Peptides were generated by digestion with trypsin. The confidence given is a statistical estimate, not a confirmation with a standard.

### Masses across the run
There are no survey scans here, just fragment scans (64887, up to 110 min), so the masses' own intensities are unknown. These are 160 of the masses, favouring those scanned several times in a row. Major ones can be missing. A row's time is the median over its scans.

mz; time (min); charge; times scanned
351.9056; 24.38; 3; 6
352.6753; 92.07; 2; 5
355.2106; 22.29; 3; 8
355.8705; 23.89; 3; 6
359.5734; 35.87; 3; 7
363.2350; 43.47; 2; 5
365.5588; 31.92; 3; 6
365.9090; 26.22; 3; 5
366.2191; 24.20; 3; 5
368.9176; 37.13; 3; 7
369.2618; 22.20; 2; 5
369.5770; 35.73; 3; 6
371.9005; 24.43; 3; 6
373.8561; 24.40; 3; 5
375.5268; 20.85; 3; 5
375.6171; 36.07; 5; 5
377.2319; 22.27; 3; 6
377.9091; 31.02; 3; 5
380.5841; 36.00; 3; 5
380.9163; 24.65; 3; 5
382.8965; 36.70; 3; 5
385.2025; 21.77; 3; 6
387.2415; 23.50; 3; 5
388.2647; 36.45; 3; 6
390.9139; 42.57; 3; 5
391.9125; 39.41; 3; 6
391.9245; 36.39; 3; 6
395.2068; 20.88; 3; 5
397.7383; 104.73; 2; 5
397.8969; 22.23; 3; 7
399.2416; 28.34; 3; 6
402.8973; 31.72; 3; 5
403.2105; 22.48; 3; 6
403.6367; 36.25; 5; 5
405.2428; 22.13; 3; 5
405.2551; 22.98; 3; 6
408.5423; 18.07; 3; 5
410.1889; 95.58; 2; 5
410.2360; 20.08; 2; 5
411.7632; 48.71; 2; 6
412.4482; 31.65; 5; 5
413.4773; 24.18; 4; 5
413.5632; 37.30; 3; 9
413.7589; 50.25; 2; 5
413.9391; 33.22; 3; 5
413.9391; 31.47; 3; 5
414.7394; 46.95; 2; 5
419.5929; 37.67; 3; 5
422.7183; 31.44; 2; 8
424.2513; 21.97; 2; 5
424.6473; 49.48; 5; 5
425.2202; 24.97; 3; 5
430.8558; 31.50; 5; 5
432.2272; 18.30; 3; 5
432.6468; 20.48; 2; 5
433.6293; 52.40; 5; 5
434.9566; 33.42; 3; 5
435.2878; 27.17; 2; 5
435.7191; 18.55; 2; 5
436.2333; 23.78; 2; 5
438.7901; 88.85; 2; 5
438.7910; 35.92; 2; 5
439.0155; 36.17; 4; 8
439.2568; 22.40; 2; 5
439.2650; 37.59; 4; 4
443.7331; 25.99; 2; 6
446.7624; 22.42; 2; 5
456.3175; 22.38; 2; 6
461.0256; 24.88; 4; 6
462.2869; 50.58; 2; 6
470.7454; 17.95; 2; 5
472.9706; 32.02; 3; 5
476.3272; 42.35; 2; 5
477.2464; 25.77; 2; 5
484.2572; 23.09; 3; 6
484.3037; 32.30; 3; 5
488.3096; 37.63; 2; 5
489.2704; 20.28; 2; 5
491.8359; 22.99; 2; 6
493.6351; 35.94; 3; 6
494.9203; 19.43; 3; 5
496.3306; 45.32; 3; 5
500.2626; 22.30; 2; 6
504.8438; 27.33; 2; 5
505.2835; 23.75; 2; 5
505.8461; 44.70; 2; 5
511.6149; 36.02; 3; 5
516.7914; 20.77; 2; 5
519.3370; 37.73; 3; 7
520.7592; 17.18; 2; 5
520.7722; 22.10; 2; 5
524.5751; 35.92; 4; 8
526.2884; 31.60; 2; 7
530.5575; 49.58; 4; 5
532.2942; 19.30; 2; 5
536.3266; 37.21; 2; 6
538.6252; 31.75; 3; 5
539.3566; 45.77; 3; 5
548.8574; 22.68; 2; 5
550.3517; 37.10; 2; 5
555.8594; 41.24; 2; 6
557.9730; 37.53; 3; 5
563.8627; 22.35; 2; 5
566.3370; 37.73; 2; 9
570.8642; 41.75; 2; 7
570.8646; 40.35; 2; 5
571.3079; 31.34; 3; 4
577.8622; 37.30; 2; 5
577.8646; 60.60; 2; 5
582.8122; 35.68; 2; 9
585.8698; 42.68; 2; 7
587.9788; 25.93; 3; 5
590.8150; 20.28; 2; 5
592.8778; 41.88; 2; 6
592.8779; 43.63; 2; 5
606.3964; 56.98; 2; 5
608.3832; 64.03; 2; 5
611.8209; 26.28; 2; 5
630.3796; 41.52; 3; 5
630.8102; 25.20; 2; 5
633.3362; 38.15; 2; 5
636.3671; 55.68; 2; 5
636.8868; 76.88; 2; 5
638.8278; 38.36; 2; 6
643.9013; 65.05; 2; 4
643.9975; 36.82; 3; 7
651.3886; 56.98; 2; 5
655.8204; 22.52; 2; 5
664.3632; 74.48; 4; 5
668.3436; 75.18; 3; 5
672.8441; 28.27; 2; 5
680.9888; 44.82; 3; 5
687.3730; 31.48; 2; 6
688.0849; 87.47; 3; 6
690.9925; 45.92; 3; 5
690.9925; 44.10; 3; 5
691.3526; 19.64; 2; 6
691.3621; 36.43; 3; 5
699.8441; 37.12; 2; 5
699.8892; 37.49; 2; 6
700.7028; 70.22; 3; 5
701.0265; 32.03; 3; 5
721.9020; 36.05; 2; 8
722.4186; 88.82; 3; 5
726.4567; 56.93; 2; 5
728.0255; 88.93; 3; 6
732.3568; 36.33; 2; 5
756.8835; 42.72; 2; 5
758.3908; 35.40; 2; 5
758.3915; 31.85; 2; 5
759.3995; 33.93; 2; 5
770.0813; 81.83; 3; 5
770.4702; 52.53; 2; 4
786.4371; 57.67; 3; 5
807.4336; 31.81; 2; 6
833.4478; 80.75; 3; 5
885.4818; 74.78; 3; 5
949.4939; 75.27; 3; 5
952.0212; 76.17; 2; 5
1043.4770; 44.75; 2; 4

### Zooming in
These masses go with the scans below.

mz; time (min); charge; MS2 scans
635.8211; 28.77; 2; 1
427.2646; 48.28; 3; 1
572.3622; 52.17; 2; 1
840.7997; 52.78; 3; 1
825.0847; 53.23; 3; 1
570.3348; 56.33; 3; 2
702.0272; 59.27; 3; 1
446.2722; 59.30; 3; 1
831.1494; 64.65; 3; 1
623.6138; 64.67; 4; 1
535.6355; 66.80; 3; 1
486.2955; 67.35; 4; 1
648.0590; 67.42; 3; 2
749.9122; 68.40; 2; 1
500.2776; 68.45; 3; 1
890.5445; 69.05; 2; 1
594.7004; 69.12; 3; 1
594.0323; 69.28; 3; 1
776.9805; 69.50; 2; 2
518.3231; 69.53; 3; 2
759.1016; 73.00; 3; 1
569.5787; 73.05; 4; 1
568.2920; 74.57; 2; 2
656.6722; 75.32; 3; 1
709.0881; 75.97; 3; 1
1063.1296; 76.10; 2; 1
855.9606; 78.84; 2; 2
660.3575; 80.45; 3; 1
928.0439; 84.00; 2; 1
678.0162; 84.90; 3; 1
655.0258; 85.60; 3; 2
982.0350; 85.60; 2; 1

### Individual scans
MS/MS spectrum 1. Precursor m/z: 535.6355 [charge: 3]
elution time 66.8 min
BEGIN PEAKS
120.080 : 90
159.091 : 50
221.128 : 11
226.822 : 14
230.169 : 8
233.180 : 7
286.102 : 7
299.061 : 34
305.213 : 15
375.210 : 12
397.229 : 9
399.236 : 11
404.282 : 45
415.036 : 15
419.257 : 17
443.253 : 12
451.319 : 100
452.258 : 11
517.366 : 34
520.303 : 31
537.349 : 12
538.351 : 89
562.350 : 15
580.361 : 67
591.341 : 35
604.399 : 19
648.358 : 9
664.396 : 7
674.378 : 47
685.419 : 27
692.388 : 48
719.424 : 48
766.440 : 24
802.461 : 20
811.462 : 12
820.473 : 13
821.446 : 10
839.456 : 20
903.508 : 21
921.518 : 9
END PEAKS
Putative IDs: {"(+304.21)-NTATFWEK(+304.21)": 0.99}
Interpreted peaks: 120.080 is imm. F; 159.091 is imm. W; 305.213 is cleaved tag; 375.210 is y3-NH3²⁺; 419.257 is b1; 451.319 is y1; 520.303 is b2; 562.350 is y2-H2O; 580.361 is y2; 591.341 is b3; 664.396 is a4; 674.378 is b4-H2O; 692.388 is b4; 766.440 is y3; 811.462 is a5; 821.446 is b5-H2O; 839.456 is b5

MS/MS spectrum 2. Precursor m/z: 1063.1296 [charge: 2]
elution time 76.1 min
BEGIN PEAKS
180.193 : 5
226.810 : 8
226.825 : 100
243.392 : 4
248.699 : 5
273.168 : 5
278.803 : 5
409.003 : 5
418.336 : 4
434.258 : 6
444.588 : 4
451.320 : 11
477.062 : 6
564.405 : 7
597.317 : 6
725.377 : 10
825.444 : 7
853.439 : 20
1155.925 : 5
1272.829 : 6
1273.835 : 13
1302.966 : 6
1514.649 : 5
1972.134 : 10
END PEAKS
Putative IDs: {"(+304.21)-EYQQPISGQLLLK(+304.21)": 0.99}
Interpreted peaks: 434.258 is b1; 451.320 is y1; 564.405 is y2; 597.317 is b2; 725.377 is b3; 825.444 is a4; 853.439 is b4; 1272.829 is y9

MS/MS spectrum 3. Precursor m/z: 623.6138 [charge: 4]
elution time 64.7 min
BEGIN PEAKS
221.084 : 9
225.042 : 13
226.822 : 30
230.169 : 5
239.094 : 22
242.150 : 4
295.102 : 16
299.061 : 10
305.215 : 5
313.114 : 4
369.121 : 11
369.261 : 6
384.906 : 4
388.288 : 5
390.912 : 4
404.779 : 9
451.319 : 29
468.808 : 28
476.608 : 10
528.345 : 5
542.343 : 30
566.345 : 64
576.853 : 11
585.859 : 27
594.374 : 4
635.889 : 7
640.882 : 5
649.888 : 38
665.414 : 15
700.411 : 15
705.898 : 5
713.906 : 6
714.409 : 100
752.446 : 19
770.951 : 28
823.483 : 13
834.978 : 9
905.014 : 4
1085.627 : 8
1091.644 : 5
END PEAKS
Putative IDs: {"(+304.21)-K(+304.21)AQFSQELQASVDK(+304.21)": 0.99}
Interpreted peaks: 242.150 is int(LQ); 305.215 is cleaved tag; 369.261 is b1²⁺; 404.779 is b2²⁺; 451.319 is y1; 468.808 is b3²⁺; 542.343 is b4²⁺; 566.345 is y2; 576.853 is b5-H2O²⁺; 585.859 is b5²⁺; 640.882 is b6-H2O²⁺; 649.888 is b6²⁺; 665.414 is y3; 705.898 is b7-NH3²⁺; 714.409 is b7²⁺; 752.446 is y4; 770.951 is b8²⁺; 823.483 is y5; 834.978 is b9²⁺; 905.014 is b11-H2O²⁺

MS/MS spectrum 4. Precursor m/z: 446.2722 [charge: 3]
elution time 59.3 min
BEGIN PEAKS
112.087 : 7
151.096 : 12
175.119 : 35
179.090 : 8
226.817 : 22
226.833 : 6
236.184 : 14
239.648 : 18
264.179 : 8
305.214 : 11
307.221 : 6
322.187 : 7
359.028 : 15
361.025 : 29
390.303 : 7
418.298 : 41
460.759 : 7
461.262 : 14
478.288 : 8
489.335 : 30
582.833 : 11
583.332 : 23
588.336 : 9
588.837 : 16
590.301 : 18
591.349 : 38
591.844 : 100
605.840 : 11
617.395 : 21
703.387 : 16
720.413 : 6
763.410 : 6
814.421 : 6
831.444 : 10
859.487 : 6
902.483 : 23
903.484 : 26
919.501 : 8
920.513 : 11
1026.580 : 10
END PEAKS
Putative IDs: {"(+304.21)-LAQLEFRR": 0.99}
Interpreted peaks: 112.087 is imm. R-NH3; 175.119 is y1; 239.648 is y3²⁺; 305.214 is cleaved tag; 390.303 is a1; 418.298 is b1; 461.262 is y3-NH3; 478.288 is y3; 489.335 is b2; 590.301 is y4-NH3; 617.395 is b3; 703.387 is y5-NH3; 720.413 is y5; 831.444 is y6-NH3; 902.483 is y7-NH3; 903.484 is y7-NH3+i; 919.501 is y7

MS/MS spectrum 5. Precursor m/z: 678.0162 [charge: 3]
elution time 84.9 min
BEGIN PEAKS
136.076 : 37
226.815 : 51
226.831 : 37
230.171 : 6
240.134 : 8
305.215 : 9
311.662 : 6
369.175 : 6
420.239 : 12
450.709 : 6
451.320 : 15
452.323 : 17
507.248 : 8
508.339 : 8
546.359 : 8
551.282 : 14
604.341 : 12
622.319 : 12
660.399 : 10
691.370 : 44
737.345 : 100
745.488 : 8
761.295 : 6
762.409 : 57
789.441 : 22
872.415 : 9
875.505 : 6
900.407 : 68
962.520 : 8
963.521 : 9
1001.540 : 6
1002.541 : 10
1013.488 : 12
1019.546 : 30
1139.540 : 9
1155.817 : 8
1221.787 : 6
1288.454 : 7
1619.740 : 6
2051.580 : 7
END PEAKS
Putative IDs: {"(+304.21)-DMADYIGSLASTSLQR": 0.99}
Interpreted peaks: 136.076 is imm. Y; 305.215 is cleaved tag; 420.239 is b1; 551.282 is b2; 604.341 is y5; 622.319 is b3; 691.370 is y6; 737.345 is b4; 762.409 is y7; 872.415 is a5; 875.505 is y8; 900.407 is b5; 962.520 is y9; 963.521 is y9+i; 1001.540 is y10-H2O; 1013.488 is b6; 1019.546 is y10; 1139.540 is b8-H2O

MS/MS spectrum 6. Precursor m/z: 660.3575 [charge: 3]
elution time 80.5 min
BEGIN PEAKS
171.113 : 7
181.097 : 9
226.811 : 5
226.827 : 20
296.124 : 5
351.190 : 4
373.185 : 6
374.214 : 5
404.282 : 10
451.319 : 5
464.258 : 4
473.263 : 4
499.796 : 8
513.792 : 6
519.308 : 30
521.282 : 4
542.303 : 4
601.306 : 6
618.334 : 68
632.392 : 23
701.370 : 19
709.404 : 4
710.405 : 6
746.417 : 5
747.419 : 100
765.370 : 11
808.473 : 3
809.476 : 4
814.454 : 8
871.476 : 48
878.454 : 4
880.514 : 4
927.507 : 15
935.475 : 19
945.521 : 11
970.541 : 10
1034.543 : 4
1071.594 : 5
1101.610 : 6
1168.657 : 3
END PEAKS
Putative IDs: {"(+304.21)-VDIDPTVGLM(+15.99)PFQAR": 0.99}
Interpreted peaks: 171.113 is int(GL); 373.185 is int(PFQ); 374.214 is y3; 404.282 is b1; 519.308 is b2; 521.282 is y4; 601.306 is y5-NH3; 618.334 is y5; 632.392 is b3; 701.370 is y6-CH4SO; 747.419 is b4; 765.370 is y6; 814.454 is y7-CH4SO; 871.476 is y8-CH4SO; 878.454 is y7; 927.507 is b6-H2O; 935.475 is y8; 945.521 is b6; 970.541 is y9-CH4SO; 1034.543 is y9; 1071.594 is y10-CH4SO; 1101.610 is b8

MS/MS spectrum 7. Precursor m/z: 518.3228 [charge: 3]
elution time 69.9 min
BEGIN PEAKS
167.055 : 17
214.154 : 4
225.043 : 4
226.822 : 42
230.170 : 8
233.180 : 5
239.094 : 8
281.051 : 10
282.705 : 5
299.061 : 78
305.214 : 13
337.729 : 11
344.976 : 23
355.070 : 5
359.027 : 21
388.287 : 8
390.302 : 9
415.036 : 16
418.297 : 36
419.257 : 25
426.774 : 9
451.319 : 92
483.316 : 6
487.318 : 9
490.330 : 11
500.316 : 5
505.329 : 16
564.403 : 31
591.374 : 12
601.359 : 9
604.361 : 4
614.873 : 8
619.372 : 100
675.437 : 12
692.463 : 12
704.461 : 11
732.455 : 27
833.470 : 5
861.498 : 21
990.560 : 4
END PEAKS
Putative IDs: {"(+304.21)-ISNLEQLK(+304.21)": 0.99}
Interpreted peaks: 282.705 is y2²⁺; 305.214 is cleaved tag; 390.302 is a1; 418.297 is b1; 451.319 is y1; 487.318 is b2-H2O; 505.329 is b2; 564.403 is y2; 591.374 is a3; 601.359 is b3-H2O; 619.372 is b3; 675.437 is y3-NH3; 692.463 is y3; 704.461 is a4; 732.455 is b4; 861.498 is b5

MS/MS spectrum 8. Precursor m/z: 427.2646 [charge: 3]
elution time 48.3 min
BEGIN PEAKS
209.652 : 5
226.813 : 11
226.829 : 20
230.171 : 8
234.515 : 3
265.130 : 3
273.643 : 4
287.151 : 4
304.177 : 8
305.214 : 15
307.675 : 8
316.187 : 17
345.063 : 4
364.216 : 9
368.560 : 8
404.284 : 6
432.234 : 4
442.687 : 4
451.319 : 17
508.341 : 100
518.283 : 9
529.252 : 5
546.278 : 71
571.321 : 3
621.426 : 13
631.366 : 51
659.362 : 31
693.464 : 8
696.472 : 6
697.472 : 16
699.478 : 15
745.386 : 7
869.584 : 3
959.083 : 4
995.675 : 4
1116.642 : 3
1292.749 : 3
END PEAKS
Putative IDs: {"FRQNLLGK(+304.21)": 0.99}
Interpreted peaks: 265.130 is b4-NH3²⁺; 273.643 is b4²⁺; 287.151 is b2-NH3; 304.177 is b2; 305.214 is cleaved tag; 432.234 is b3; 451.319 is y1; 508.341 is y2; 518.283 is a4; 529.252 is b4-NH3; 546.278 is b4; 621.426 is y3; 631.366 is a5; 659.362 is b5

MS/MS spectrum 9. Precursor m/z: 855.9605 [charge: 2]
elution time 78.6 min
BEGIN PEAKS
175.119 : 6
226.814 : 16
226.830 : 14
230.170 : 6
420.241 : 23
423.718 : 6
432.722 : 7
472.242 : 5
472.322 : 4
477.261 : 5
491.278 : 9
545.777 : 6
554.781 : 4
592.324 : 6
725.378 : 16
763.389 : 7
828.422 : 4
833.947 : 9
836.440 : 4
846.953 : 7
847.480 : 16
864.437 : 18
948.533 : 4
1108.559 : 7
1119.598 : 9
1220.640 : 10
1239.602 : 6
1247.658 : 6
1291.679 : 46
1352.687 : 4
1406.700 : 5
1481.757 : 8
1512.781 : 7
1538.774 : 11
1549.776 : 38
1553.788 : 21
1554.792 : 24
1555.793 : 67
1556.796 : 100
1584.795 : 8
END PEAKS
Putative IDs: {"(+304.21)-DATGNTPFMLIAR": 0.99}
Interpreted peaks: 175.119 is y1; 420.241 is b1; 472.322 is y4; 491.278 is b2; 592.324 is b3; 763.389 is b5; 836.440 is a6; 846.953 is precursor-H2O²⁺; 847.480 is y7; 864.437 is b6; 948.533 is y8; 1108.559 is b8; 1119.598 is y10; 1220.640 is y11; 1239.602 is b9; 1291.679 is y12; 1352.687 is b10

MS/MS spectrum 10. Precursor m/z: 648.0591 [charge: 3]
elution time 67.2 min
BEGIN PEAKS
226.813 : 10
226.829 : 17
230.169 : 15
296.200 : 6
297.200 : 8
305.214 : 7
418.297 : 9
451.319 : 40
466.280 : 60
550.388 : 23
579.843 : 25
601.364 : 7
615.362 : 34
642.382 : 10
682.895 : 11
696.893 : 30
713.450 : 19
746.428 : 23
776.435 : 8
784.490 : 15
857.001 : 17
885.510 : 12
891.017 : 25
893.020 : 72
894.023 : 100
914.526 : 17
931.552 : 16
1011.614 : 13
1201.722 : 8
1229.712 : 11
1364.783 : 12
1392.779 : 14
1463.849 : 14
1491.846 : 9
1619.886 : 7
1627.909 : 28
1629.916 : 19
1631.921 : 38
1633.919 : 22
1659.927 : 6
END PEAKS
Putative IDs: {"(+304.21)-ILREDVQAYVK(+304.21)": 0.99}
Interpreted peaks: 305.214 is cleaved tag; 418.297 is b1; 451.319 is y1; 466.280 is b5²⁺; 550.388 is y2; 579.843 is b7²⁺; 615.362 is b8²⁺; 642.382 is precursor-NH3³⁺; 696.893 is b9²⁺; 713.450 is y3; 746.428 is b10²⁺; 784.490 is y4; 914.526 is b5-NH3; 931.552 is b5; 1011.614 is y6; 1201.722 is a8; 1229.712 is b8; 1364.783 is a9; 1392.779 is b9; 1463.849 is a10; 1491.846 is b10

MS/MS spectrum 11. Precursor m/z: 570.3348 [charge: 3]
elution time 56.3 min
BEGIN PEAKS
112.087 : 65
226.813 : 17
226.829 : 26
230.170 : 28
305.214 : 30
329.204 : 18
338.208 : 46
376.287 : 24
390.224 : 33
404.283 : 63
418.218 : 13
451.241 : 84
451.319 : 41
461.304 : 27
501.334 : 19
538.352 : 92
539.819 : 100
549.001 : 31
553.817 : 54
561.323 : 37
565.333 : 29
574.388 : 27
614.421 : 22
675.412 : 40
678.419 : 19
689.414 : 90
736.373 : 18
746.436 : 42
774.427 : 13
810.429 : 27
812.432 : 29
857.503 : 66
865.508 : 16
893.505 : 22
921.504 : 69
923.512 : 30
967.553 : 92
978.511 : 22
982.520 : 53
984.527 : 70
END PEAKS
Putative IDs: {"(+304.21)-M(+15.99)LIQDIHSK(+304.21)": 0.99}
Interpreted peaks: 305.214 is cleaved tag; 329.204 is y3-H2O²⁺; 338.208 is y3²⁺; 451.319 is y1; 501.334 is b2-CH4SO; 538.352 is y2; 549.001 is precursor-CH4SO³⁺; 565.333 is b2; 614.421 is b3-CH4SO; 675.412 is y3; 678.419 is b3; 857.503 is b5-CH4SO; 893.505 is a5; 921.504 is b5

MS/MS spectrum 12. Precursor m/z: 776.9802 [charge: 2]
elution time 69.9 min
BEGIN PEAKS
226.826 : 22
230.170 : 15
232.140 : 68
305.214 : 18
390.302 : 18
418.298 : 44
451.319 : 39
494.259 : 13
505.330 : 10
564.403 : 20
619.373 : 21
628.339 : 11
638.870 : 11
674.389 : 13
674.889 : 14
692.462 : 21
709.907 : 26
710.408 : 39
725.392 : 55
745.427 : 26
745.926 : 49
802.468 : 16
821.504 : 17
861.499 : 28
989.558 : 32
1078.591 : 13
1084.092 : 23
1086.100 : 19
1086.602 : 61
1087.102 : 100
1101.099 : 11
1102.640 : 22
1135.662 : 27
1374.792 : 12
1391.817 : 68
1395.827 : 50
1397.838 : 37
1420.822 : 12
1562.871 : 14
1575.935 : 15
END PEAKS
Same neutral mass as scan 7, in a different charge state and at about the same time. Shared peaks include that scan's b1, b2, b3, b5, y1, y2 and y3.
Putative IDs: {"(+304.21)-ISNLEQLK(+304.21)": 0.99}
Interpreted peaks: 305.214 is cleaved tag; 390.302 is a1; 418.298 is b1; 451.319 is y1; 505.330 is b2; 564.403 is y2; 619.373 is b3; 692.462 is y3; 821.504 is y4; 861.499 is b5; 989.558 is b6; 1102.640 is b7; 1135.662 is y7

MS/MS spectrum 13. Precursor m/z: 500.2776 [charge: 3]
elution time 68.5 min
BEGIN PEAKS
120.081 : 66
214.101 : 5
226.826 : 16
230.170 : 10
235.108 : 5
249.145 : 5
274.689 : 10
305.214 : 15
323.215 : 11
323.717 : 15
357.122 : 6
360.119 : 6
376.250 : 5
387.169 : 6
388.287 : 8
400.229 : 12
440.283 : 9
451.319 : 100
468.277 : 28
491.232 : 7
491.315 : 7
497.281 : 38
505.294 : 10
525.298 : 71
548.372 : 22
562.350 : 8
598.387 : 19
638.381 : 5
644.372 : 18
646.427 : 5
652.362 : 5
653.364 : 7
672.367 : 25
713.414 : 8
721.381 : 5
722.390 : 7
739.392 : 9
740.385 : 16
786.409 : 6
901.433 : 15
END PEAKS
Putative IDs: {"(+304.21)-YGFNDFK(+304.21)": 0.98}
Interpreted peaks: 120.081 is imm. F; 305.214 is cleaved tag; 440.283 is a1; 451.319 is y1; 468.277 is b1; 525.298 is b2; 598.387 is y2; 644.372 is a3; 672.367 is b3; 713.414 is y3; 786.409 is b4; 901.433 is b5

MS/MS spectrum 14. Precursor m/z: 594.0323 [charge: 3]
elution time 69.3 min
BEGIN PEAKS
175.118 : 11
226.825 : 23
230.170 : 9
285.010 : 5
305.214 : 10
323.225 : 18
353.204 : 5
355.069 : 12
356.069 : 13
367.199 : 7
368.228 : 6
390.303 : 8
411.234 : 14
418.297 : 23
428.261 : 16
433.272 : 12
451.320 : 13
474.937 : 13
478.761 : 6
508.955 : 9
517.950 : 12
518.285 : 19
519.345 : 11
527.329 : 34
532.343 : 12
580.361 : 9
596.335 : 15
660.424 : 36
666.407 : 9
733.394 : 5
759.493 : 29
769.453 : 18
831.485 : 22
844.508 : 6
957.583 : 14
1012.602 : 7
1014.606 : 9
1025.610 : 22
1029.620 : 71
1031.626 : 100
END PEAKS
Putative IDs: {"(+304.21)-QVIADIAVTNK(+304.21)": 0.90}
Interpreted peaks: 305.214 is cleaved tag; 433.272 is b1; 451.320 is y1; 532.343 is b2; 666.407 is y3; 831.485 is b5
Likely co-fragmented peptide: (+304.21)-ILEVPVGR (2+), giving 175.118 is y1; 428.261 is y4; 527.329 is y5; 660.424 is b3; 759.493 is b4; 769.453 is y7

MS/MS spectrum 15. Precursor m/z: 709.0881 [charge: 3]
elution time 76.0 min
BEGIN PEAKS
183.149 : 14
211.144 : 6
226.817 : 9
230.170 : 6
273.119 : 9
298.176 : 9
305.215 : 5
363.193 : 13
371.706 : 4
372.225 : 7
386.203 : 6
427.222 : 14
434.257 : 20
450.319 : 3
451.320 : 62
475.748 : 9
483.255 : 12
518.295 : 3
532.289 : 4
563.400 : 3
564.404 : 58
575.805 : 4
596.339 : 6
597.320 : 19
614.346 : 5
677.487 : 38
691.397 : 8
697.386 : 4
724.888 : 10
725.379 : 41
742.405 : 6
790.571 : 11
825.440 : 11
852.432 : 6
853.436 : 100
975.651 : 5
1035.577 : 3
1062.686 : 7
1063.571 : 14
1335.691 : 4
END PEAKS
The same neutral mass as scan 2, in a different charge state and at about the same time. The peaks in common include that scan's b1, b2, b3, b4, y1 and y2.
Putative IDs: {"(+304.21)-EYQQPISGQLLLK(+304.21)": 0.99}
Interpreted peaks: 183.149 is int(PI-CO); 211.144 is int(PI); 273.119 is int(SGQ); 298.176 is int(PIS); 305.215 is cleaved tag; 386.203 is int(ISGQ); 434.257 is b1; 451.320 is y1; 483.255 is int(PISGQ); 564.404 is y2; 596.339 is int(PISGQL); 597.320 is b2; 677.487 is y3; 697.386 is a3; 725.379 is b3; 790.571 is y4; 825.440 is a4; 853.436 is b4; 975.651 is y6; 1035.577 is a6; 1062.686 is y7; 1063.571 is b6; 1335.691 is b9

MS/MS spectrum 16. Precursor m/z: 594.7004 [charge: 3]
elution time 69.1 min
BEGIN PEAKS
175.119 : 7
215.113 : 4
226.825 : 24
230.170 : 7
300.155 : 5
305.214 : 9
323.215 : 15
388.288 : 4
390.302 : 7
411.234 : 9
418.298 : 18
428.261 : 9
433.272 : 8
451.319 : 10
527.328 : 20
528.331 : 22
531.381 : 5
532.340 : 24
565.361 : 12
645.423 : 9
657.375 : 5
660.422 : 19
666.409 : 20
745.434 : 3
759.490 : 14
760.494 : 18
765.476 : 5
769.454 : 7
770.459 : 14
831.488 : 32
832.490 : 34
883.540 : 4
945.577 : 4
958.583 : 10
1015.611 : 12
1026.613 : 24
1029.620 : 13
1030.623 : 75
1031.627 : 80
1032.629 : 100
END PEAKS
Putative IDs: {"(+304.21)-QVIADIAVTNK(+304.21) as its M+2 isotope": 0.99}
Interpreted peaks: 305.214 is cleaved tag; 433.272 is b1; 451.319 is y1; 532.340 is b2; 565.361 is y2; 645.423 is b3; 666.409 is y3; 765.476 is y4; 831.488 is b5; 832.490 is b5+i; 1015.611 is b7

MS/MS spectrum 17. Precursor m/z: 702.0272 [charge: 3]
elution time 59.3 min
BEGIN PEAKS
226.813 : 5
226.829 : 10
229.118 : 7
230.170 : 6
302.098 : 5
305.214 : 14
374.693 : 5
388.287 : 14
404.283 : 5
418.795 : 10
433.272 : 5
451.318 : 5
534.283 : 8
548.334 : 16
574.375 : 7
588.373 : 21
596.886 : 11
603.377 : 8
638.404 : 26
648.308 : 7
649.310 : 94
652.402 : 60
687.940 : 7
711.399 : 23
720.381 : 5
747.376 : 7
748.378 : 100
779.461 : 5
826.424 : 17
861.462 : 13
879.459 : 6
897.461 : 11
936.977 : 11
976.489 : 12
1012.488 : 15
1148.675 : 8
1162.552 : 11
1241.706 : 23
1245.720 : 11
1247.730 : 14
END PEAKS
Putative IDs: {"(+304.21)-GGDDVIDADYK(+304.21)DVN": 0.99}
Interpreted peaks: 229.118 is int(ID); 302.098 is int(DAD); 305.214 is cleaved tag; 534.283 is b3; 548.334 is int(K(+304.21)D); 649.310 is b4; 711.399 is int(DYK(+304.21)); 720.381 is a5; 748.378 is b5; 779.461 is y4; 826.424 is int(DYK(+304.21)D); 861.462 is b6; 879.459 is b11²⁺; 936.977 is b12²⁺; 976.489 is b7; 1162.552 is b9

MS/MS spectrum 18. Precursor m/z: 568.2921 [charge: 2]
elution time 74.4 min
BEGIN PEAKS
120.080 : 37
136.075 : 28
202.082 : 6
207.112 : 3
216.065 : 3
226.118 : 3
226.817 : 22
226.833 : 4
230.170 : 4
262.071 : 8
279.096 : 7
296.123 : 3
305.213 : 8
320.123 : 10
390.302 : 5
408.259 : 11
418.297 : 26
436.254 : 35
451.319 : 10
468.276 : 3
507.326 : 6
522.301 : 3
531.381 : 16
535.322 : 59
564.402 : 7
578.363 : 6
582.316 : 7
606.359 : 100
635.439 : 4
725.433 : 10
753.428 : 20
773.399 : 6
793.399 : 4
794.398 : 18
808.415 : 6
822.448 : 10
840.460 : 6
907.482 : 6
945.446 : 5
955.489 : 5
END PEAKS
Putative IDs: {"(+304.21)-MVAFSNY": 0.90}
Interpreted peaks: 120.080 is imm. F; 136.075 is imm. Y; 202.082 is int(SN); 279.096 is y2-NH3; 296.123 is y2; 305.213 is cleaved tag; 408.259 is a1; 436.254 is b1; 507.326 is a2; 535.322 is b2; 578.363 is a3; 606.359 is b3; 725.433 is a4; 753.428 is b4; 822.448 is b5-H2O; 840.460 is b5

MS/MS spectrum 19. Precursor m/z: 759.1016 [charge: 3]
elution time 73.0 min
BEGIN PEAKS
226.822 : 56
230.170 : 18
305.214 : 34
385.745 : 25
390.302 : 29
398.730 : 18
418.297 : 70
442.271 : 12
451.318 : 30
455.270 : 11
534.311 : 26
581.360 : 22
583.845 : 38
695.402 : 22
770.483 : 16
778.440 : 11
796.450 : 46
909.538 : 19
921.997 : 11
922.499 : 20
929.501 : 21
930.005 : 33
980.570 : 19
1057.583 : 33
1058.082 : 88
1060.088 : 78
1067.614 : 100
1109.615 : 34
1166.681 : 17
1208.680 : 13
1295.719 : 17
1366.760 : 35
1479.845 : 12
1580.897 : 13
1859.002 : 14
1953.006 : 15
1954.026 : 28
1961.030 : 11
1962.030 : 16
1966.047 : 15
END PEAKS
Putative IDs: {"(+304.21)-IYNTLAEVPAEYRK(+304.21)": 0.99}
Interpreted peaks: 305.214 is cleaved tag; 385.745 is y3²⁺; 390.302 is a1; 418.297 is b1; 451.318 is y1; 534.311 is y6²⁺; 581.360 is b2; 583.845 is y7²⁺; 695.402 is b3; 770.483 is y3; 778.440 is b4-H2O; 796.450 is b4; 909.538 is b5; 929.501 is y13²⁺; 930.005 is y13²⁺+i; 980.570 is b6; 1067.614 is y6; 1109.615 is b7; 1166.681 is y7; 1208.680 is b8; 1295.719 is y8; 1366.760 is y9; 1479.845 is y10; 1580.897 is y11

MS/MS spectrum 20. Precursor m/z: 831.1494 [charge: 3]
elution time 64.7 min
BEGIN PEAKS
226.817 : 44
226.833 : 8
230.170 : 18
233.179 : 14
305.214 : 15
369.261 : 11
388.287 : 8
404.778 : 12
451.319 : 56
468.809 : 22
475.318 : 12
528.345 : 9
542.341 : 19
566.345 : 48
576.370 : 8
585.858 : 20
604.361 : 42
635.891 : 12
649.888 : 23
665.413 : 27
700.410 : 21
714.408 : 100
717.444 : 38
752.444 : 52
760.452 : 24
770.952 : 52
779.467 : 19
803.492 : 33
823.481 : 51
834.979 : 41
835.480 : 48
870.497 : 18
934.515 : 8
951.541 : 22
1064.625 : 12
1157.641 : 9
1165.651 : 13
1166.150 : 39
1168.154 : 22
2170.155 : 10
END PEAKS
Same neutral mass as scan 3, at another charge and at about the same time. Shared peaks include scan 3's b7²⁺, b8²⁺, b9²⁺, y1, y2, y3, y4 and y5.
Putative IDs: {"(+304.21)-K(+304.21)AQFSQELQASVDK(+304.21)": 0.99}
Interpreted peaks: 305.214 is cleaved tag; 369.261 is b1²⁺; 404.778 is b2²⁺; 451.319 is y1; 468.809 is b3²⁺; 542.341 is b4²⁺; 566.345 is y2; 585.858 is b5²⁺; 649.888 is b6²⁺; 665.413 is y3; 714.408 is b7²⁺; 752.444 is y4; 770.952 is b8²⁺; 823.481 is y5; 834.979 is b9²⁺; 835.480 is b9²⁺+i; 870.497 is b10²⁺; 934.515 is y6-NH3; 951.541 is y6; 1064.625 is y7

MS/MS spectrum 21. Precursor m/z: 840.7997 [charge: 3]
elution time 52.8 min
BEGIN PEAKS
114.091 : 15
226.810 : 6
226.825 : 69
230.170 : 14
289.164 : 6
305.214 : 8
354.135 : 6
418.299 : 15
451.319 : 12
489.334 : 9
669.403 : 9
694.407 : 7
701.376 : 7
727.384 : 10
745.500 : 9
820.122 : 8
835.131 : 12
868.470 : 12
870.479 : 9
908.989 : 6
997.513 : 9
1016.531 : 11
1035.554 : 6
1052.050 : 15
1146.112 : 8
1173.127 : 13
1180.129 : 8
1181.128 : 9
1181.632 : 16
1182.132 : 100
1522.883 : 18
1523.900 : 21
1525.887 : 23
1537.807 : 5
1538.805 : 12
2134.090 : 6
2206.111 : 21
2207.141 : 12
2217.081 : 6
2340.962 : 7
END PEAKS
Putative IDs: {"(+304.21)-LASQGSGK(+304.21)WQ(+0.98)SSGGEK(+304.21)": 0.99}
Interpreted peaks: 305.214 is cleaved tag; 418.299 is b1; 451.319 is y1; 489.334 is b2; 669.403 is b8²⁺; 694.407 is y4; 835.131 is precursor-NH3³⁺; 868.470 is y6; 870.479 is b11²⁺; 908.989 is y12²⁺; 997.513 is y7; 1016.531 is y14²⁺; 1035.554 is b15²⁺; 1052.050 is y15²⁺; 1523.900 is b9

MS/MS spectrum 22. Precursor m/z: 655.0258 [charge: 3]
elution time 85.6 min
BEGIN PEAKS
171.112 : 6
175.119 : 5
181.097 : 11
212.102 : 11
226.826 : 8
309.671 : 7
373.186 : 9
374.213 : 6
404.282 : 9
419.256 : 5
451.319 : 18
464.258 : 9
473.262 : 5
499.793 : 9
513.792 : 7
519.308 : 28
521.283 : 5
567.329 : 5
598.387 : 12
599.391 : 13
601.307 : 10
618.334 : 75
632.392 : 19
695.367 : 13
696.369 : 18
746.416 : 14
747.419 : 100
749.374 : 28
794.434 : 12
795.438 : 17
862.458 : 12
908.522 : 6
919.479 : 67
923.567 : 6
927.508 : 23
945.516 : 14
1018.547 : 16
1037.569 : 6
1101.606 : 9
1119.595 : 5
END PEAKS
Compared with scan 6, this peptide measures about 16.00 Da lighter. Recurring here: scan 6's b2, b3, b4, b6, b8, y3, y4 and y5. Moved by the same mass: that scan's y6 to 749.374, y7 to 862.458, y8 to 919.479, y9 to 1018.547.
Putative IDs: {"(+304.21)-VDIDPTVGLMPFQAR": 0.99}
Interpreted peaks: 171.112 is int(GL); 175.119 is y1; 309.671 is y5²⁺; 373.186 is int(PFQ); 374.213 is y3; 404.282 is b1; 519.308 is b2; 521.283 is y4; 601.307 is y5-NH3; 618.334 is y5; 632.392 is b3; 747.419 is b4; 749.374 is y6; 862.458 is y7; 919.479 is y8; 927.508 is b6-H2O; 945.516 is b6; 1018.547 is y9; 1101.606 is b8; 1119.595 is y10

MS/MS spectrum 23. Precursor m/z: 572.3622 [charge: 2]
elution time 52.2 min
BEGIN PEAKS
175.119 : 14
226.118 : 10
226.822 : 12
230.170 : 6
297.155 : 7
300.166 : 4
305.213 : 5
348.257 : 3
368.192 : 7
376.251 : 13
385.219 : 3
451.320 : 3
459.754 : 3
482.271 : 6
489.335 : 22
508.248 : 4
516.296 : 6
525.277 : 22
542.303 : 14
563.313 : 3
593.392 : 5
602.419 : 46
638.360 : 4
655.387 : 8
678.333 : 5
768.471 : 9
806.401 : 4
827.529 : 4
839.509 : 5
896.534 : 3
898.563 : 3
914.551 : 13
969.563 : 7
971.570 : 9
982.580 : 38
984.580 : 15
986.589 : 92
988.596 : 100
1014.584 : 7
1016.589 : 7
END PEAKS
Putative IDs: {"(+304.21)-AILPQAAR": 0.99}
Interpreted peaks: 175.119 is y1; 297.155 is int(PQA); 300.166 is y3-NH3; 305.213 is cleaved tag; 348.257 is a1; 368.192 is int(PQAA); 376.251 is b1; 489.335 is b2; 525.277 is y5-NH3; 542.303 is y5; 602.419 is b3; 638.360 is y6-NH3; 655.387 is y6; 768.471 is y7; 827.529 is b5; 898.563 is b6

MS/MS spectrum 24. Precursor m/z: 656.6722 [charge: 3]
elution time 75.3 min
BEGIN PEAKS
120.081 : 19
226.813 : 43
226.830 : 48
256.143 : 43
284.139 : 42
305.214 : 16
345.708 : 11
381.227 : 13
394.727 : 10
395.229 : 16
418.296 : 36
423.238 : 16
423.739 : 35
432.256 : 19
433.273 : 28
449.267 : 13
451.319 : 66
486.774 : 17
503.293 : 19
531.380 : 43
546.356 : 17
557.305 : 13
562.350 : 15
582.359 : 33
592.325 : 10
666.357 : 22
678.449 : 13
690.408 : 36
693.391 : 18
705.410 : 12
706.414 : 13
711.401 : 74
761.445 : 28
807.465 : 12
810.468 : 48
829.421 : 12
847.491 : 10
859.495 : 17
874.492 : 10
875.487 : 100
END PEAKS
Putative IDs: {"(+304.21)-IIFSN(+0.98)GSDYYAGTVR": 0.90}
Interpreted peaks: 120.081 is imm. F; 305.214 is cleaved tag; 418.296 is b1; 432.256 is y4; 503.293 is y5; 531.380 is b2; 666.357 is y6; 678.449 is b3; 829.421 is y7

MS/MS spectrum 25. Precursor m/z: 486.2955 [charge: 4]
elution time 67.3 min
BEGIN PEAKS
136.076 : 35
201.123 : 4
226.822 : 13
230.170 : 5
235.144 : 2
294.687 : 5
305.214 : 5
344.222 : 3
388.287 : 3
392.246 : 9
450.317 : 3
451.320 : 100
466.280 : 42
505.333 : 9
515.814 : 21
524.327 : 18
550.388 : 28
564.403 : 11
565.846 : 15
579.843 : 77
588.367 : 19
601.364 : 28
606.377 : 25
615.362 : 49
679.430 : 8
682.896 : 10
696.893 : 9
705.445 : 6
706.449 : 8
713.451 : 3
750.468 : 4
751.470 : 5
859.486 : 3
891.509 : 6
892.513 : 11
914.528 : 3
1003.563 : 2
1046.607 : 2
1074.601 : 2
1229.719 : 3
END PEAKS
Same neutral mass as scan 10, at another charge and at about the same time. Shared peaks include scan 10's b5²⁺, b7²⁺, b8, b8²⁺, b9²⁺, y1, y2 and y3.
Putative IDs: {"(+304.21)-ILREDVQAYVK(+304.21)": 0.99}
Interpreted peaks: 136.076 is imm. Y; 305.214 is cleaved tag; 451.320 is y1; 466.280 is b5²⁺; 515.814 is b6²⁺; 550.388 is y2; 579.843 is b7²⁺; 615.362 is b8²⁺; 696.893 is b9²⁺; 713.451 is y3; 914.528 is b5-NH3; 1229.719 is b8
Likely co-fragmented peptide: (+304.21)-SITVADLK(+304.21) (3+), giving 505.333 is b2; 564.403 is y2; 606.377 is b3; 679.430 is y3; 705.445 is b4; 750.468 is y4; 891.509 is b6

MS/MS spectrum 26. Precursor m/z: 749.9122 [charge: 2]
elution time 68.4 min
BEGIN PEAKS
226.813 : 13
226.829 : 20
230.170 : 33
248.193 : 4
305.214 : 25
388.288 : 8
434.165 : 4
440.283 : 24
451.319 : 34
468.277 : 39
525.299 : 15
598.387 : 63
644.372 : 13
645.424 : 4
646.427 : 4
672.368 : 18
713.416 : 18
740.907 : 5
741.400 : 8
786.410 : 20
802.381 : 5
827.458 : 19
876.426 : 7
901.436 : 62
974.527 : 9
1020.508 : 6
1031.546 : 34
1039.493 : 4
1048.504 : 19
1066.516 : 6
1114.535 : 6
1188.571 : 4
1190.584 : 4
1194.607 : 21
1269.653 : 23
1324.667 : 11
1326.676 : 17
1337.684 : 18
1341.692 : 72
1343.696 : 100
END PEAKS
The same neutral mass as scan 13, in a different charge state and at about the same time. Recurring here: scan 13's b1, b2, b3, b4, b5, y1, y2 and y3.
Putative IDs: {"(+304.21)-YGFNDFK(+304.21)": 0.99}
Interpreted peaks: 305.214 is cleaved tag; 434.165 is int(GFND); 440.283 is a1; 451.319 is y1; 468.277 is b1; 525.299 is b2; 598.387 is y2; 644.372 is a3; 672.368 is b3; 713.416 is y3; 740.907 is precursor-H2O²⁺; 741.400 is precursor-NH3²⁺; 786.410 is b4; 827.458 is y4; 901.436 is b5; 974.527 is y5; 1020.508 is a6; 1031.546 is y6; 1048.504 is b6

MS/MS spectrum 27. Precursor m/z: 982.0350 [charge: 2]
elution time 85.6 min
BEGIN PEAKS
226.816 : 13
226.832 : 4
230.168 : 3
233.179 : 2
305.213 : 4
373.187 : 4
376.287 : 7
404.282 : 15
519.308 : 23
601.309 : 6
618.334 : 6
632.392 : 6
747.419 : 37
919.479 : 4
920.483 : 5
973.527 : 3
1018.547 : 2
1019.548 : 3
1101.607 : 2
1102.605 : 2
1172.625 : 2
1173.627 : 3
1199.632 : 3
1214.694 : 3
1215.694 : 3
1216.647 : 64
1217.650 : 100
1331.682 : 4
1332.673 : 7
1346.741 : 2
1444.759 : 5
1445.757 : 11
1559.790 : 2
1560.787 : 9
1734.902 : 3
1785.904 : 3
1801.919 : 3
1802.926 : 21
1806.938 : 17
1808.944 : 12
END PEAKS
The same neutral mass as scan 22, in a different charge state and at about the same time. The peaks in common include scan 22's b1, b2, b3, b4, b8, y5, y8 and y9.
Putative IDs: {"(+304.21)-VDIDPTVGLMPFQAR": 0.95}
Interpreted peaks: 305.213 is cleaved tag; 373.187 is int(PFQ); 376.287 is a1; 404.282 is b1; 519.308 is b2; 601.309 is y5-NH3; 618.334 is y5; 632.392 is b3; 747.419 is b4; 919.479 is y8; 973.527 is precursor-NH3²⁺; 1018.547 is y9; 1019.548 is y9+i; 1101.607 is b8; 1102.605 is b8+i; 1214.694 is b9; 1215.694 is b9+i; 1216.647 is y11; 1331.682 is y12; 1444.759 is y13; 1559.790 is y14

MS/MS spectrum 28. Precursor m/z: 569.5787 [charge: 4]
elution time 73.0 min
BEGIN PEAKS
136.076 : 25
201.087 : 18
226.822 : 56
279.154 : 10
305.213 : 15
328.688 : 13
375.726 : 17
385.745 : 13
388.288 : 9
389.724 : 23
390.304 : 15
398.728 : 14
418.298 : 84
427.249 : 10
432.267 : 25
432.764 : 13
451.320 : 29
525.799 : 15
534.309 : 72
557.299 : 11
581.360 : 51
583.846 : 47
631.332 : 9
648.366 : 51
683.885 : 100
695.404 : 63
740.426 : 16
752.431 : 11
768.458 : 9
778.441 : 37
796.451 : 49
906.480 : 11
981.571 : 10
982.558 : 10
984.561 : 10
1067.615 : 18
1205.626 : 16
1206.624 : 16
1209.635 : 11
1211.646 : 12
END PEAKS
The same neutral mass as scan 19, in a different charge state and at about the same time. Shared peaks include scan 19's b2, b3, b4, y1, y3²⁺, y6, y6²⁺ and y7²⁺.
Putative IDs: {"(+304.21)-IYNTLAEVPAEYRK(+304.21)": 0.99}
Interpreted peaks: 136.076 is imm. Y; 201.087 is int(AE); 305.213 is cleaved tag; 385.745 is y3²⁺; 390.304 is a1; 418.298 is b1; 451.320 is y1; 525.799 is y6-NH3²⁺; 534.309 is y6²⁺; 581.360 is b2; 583.846 is y7²⁺; 648.366 is y8²⁺; 683.885 is y9²⁺; 695.404 is b3; 740.426 is y10²⁺; 768.458 is a4; 778.441 is b4-H2O; 796.451 is b4; 1067.615 is y6

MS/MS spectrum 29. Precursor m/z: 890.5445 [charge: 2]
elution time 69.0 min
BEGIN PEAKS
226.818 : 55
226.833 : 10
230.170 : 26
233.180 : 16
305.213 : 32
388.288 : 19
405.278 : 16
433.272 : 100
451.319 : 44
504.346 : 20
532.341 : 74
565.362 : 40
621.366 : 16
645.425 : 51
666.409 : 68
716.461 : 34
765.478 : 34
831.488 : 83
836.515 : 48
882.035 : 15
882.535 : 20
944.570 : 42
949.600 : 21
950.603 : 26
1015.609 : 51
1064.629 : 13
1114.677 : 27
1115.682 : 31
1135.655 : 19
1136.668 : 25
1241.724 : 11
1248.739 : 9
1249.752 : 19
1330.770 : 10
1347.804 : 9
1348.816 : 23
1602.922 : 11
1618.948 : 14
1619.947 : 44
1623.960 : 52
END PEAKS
Same neutral mass as scan 14, in a different charge state and at about the same time. Recurring here: scan 14's b1, b2, b5, y1 and y3.
Putative IDs: {"(+304.21)-QVIADIAVTNK(+304.21)": 0.99}
Interpreted peaks: 305.213 is cleaved tag; 405.278 is a1; 433.272 is b1; 451.319 is y1; 504.346 is a2; 532.341 is b2; 565.362 is y2; 645.425 is b3; 666.409 is y3; 716.461 is b4; 765.478 is y4; 831.488 is b5; 836.515 is y5; 882.035 is precursor-NH3²⁺; 882.535 is precursor-NH3²⁺+i; 944.570 is b6; 949.600 is y6; 1015.609 is b7; 1064.629 is y7; 1114.677 is b8; 1115.682 is b8+i; 1135.655 is y8; 1136.668 is y8+i; 1248.739 is y9; 1347.804 is y10

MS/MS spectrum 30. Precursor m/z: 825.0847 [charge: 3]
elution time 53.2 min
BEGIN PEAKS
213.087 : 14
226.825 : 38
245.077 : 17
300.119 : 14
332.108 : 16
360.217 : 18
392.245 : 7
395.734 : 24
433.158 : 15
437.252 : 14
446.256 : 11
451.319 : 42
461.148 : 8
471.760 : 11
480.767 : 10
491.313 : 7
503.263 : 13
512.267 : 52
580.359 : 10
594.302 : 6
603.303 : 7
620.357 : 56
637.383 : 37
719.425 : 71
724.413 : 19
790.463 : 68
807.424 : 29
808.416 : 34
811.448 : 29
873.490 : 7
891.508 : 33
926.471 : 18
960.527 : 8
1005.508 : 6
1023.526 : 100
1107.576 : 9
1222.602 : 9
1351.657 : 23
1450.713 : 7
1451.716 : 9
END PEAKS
Putative IDs: {"(+304.21)-SVEVATSEDEVPDSSGEK(+304.21)": 0.99}
Interpreted peaks: 213.087 is int(PD); 245.077 is int(ED); 300.119 is int(PDS); 332.108 is int(SED); 392.245 is b1; 433.158 is int(TSED); 451.319 is y1; 461.148 is int(SEDE); 491.313 is b2; 503.263 is y7-H2O²⁺; 512.267 is y7²⁺; 580.359 is y2; 620.357 is b3; 637.383 is y3; 719.425 is b4; 724.413 is y4; 790.463 is b5; 811.448 is y5; 873.490 is b6-H2O; 891.508 is b6; 926.471 is y6; 960.527 is b7-H2O; 1005.508 is y7-H2O; 1023.526 is y7; 1107.576 is b8; 1222.602 is b9; 1351.657 is b10; 1450.713 is b11; 1451.716 is b11+i

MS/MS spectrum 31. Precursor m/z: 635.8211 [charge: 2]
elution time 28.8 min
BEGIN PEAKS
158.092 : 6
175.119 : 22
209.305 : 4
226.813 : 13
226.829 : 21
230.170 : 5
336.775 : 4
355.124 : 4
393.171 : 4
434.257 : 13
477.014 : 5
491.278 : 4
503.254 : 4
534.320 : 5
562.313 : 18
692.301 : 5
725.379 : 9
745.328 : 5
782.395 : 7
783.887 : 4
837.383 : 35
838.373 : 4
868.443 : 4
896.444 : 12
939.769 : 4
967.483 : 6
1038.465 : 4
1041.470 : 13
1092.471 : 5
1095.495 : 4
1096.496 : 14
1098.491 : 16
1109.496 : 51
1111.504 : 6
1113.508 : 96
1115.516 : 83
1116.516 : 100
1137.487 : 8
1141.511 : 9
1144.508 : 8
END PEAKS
Putative IDs: {"(+304.21)-EGAYGNAER": 0.99}
Interpreted peaks: 158.092 is y1-NH3; 175.119 is y1; 434.257 is b1; 491.278 is b2; 534.320 is a3; 562.313 is b3; 692.301 is y6-NH3; 725.379 is b4; 782.395 is b5; 837.383 is y8; 868.443 is a6; 896.444 is b6; 967.483 is b7

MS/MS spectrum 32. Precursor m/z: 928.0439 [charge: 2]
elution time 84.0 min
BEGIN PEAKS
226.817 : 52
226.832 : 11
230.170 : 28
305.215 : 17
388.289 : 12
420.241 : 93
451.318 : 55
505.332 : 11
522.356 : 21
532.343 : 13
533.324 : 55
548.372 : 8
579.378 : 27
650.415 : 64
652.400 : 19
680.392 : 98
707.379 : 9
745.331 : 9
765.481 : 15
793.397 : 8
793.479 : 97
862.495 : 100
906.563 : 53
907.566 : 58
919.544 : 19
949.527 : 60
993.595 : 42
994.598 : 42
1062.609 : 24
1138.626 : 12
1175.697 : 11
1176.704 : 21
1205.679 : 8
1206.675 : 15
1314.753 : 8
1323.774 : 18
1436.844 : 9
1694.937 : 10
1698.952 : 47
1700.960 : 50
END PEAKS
Putative IDs: {"(+304.21)-DIFLLSPDAGAK(+304.21)": 0.90}
Interpreted peaks: 305.215 is cleaved tag; 420.241 is b1; 451.318 is y1; 505.332 is a2; 522.356 is y2; 533.324 is b2; 579.378 is y3; 650.415 is y4; 652.400 is a3; 680.392 is b3; 765.481 is a4; 793.479 is b4; 862.495 is y6; 906.563 is b5; 907.566 is b5+i; 949.527 is y7; 993.595 is b6; 994.598 is b6+i; 1062.609 is y8; 1175.697 is y9; 1205.679 is b8

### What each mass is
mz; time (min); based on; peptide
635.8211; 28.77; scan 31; (+304.21)-EGAYGNAER
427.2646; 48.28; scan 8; FRQNLLGK(+304.21)
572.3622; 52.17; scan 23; (+304.21)-AILPQAAR
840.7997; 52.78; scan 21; (+304.21)-LASQGSGK(+304.21)WQ(+0.98)SSGGEK(+304.21)
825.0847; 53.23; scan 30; (+304.21)-SVEVATSEDEVPDSSGEK(+304.21)
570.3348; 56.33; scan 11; (+304.21)-M(+15.99)LIQDIHSK(+304.21)
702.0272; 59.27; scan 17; (+304.21)-GGDDVIDADYK(+304.21)DVN
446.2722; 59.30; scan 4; (+304.21)-LAQLEFRR
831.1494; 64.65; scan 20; (+304.21)-K(+304.21)AQFSQELQASVDK(+304.21)
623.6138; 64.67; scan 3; (+304.21)-K(+304.21)AQFSQELQASVDK(+304.21)
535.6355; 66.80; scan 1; (+304.21)-NTATFWEK(+304.21)
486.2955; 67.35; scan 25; (+304.21)-ILREDVQAYVK(+304.21)
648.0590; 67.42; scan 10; (+304.21)-ILREDVQAYVK(+304.21)
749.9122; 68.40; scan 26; (+304.21)-YGFNDFK(+304.21)
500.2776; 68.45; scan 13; (+304.21)-YGFNDFK(+304.21)
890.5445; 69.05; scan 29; (+304.21)-QVIADIAVTNK(+304.21)
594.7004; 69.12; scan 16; (+304.21)-QVIADIAVTNK(+304.21) as its M+2 isotope
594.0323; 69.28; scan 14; (+304.21)-QVIADIAVTNK(+304.21)
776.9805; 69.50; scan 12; (+304.21)-ISNLEQLK(+304.21)
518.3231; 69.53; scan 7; (+304.21)-ISNLEQLK(+304.21)
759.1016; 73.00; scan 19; (+304.21)-IYNTLAEVPAEYRK(+304.21)
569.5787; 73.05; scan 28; (+304.21)-IYNTLAEVPAEYRK(+304.21)
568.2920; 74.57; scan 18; (+304.21)-MVAFSNY
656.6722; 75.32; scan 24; (+304.21)-IIFSN(+0.98)GSDYYAGTVR
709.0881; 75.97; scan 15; (+304.21)-EYQQPISGQLLLK(+304.21)
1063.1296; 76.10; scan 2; (+304.21)-EYQQPISGQLLLK(+304.21)
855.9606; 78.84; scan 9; (+304.21)-DATGNTPFMLIAR
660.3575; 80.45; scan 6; (+304.21)-VDIDPTVGLM(+15.99)PFQAR
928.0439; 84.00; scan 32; (+304.21)-DIFLLSPDAGAK(+304.21)
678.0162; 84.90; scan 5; (+304.21)-DMADYIGSLASTSLQR
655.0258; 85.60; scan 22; (+304.21)-VDIDPTVGLMPFQAR
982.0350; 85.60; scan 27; (+304.21)-VDIDPTVGLMPFQAR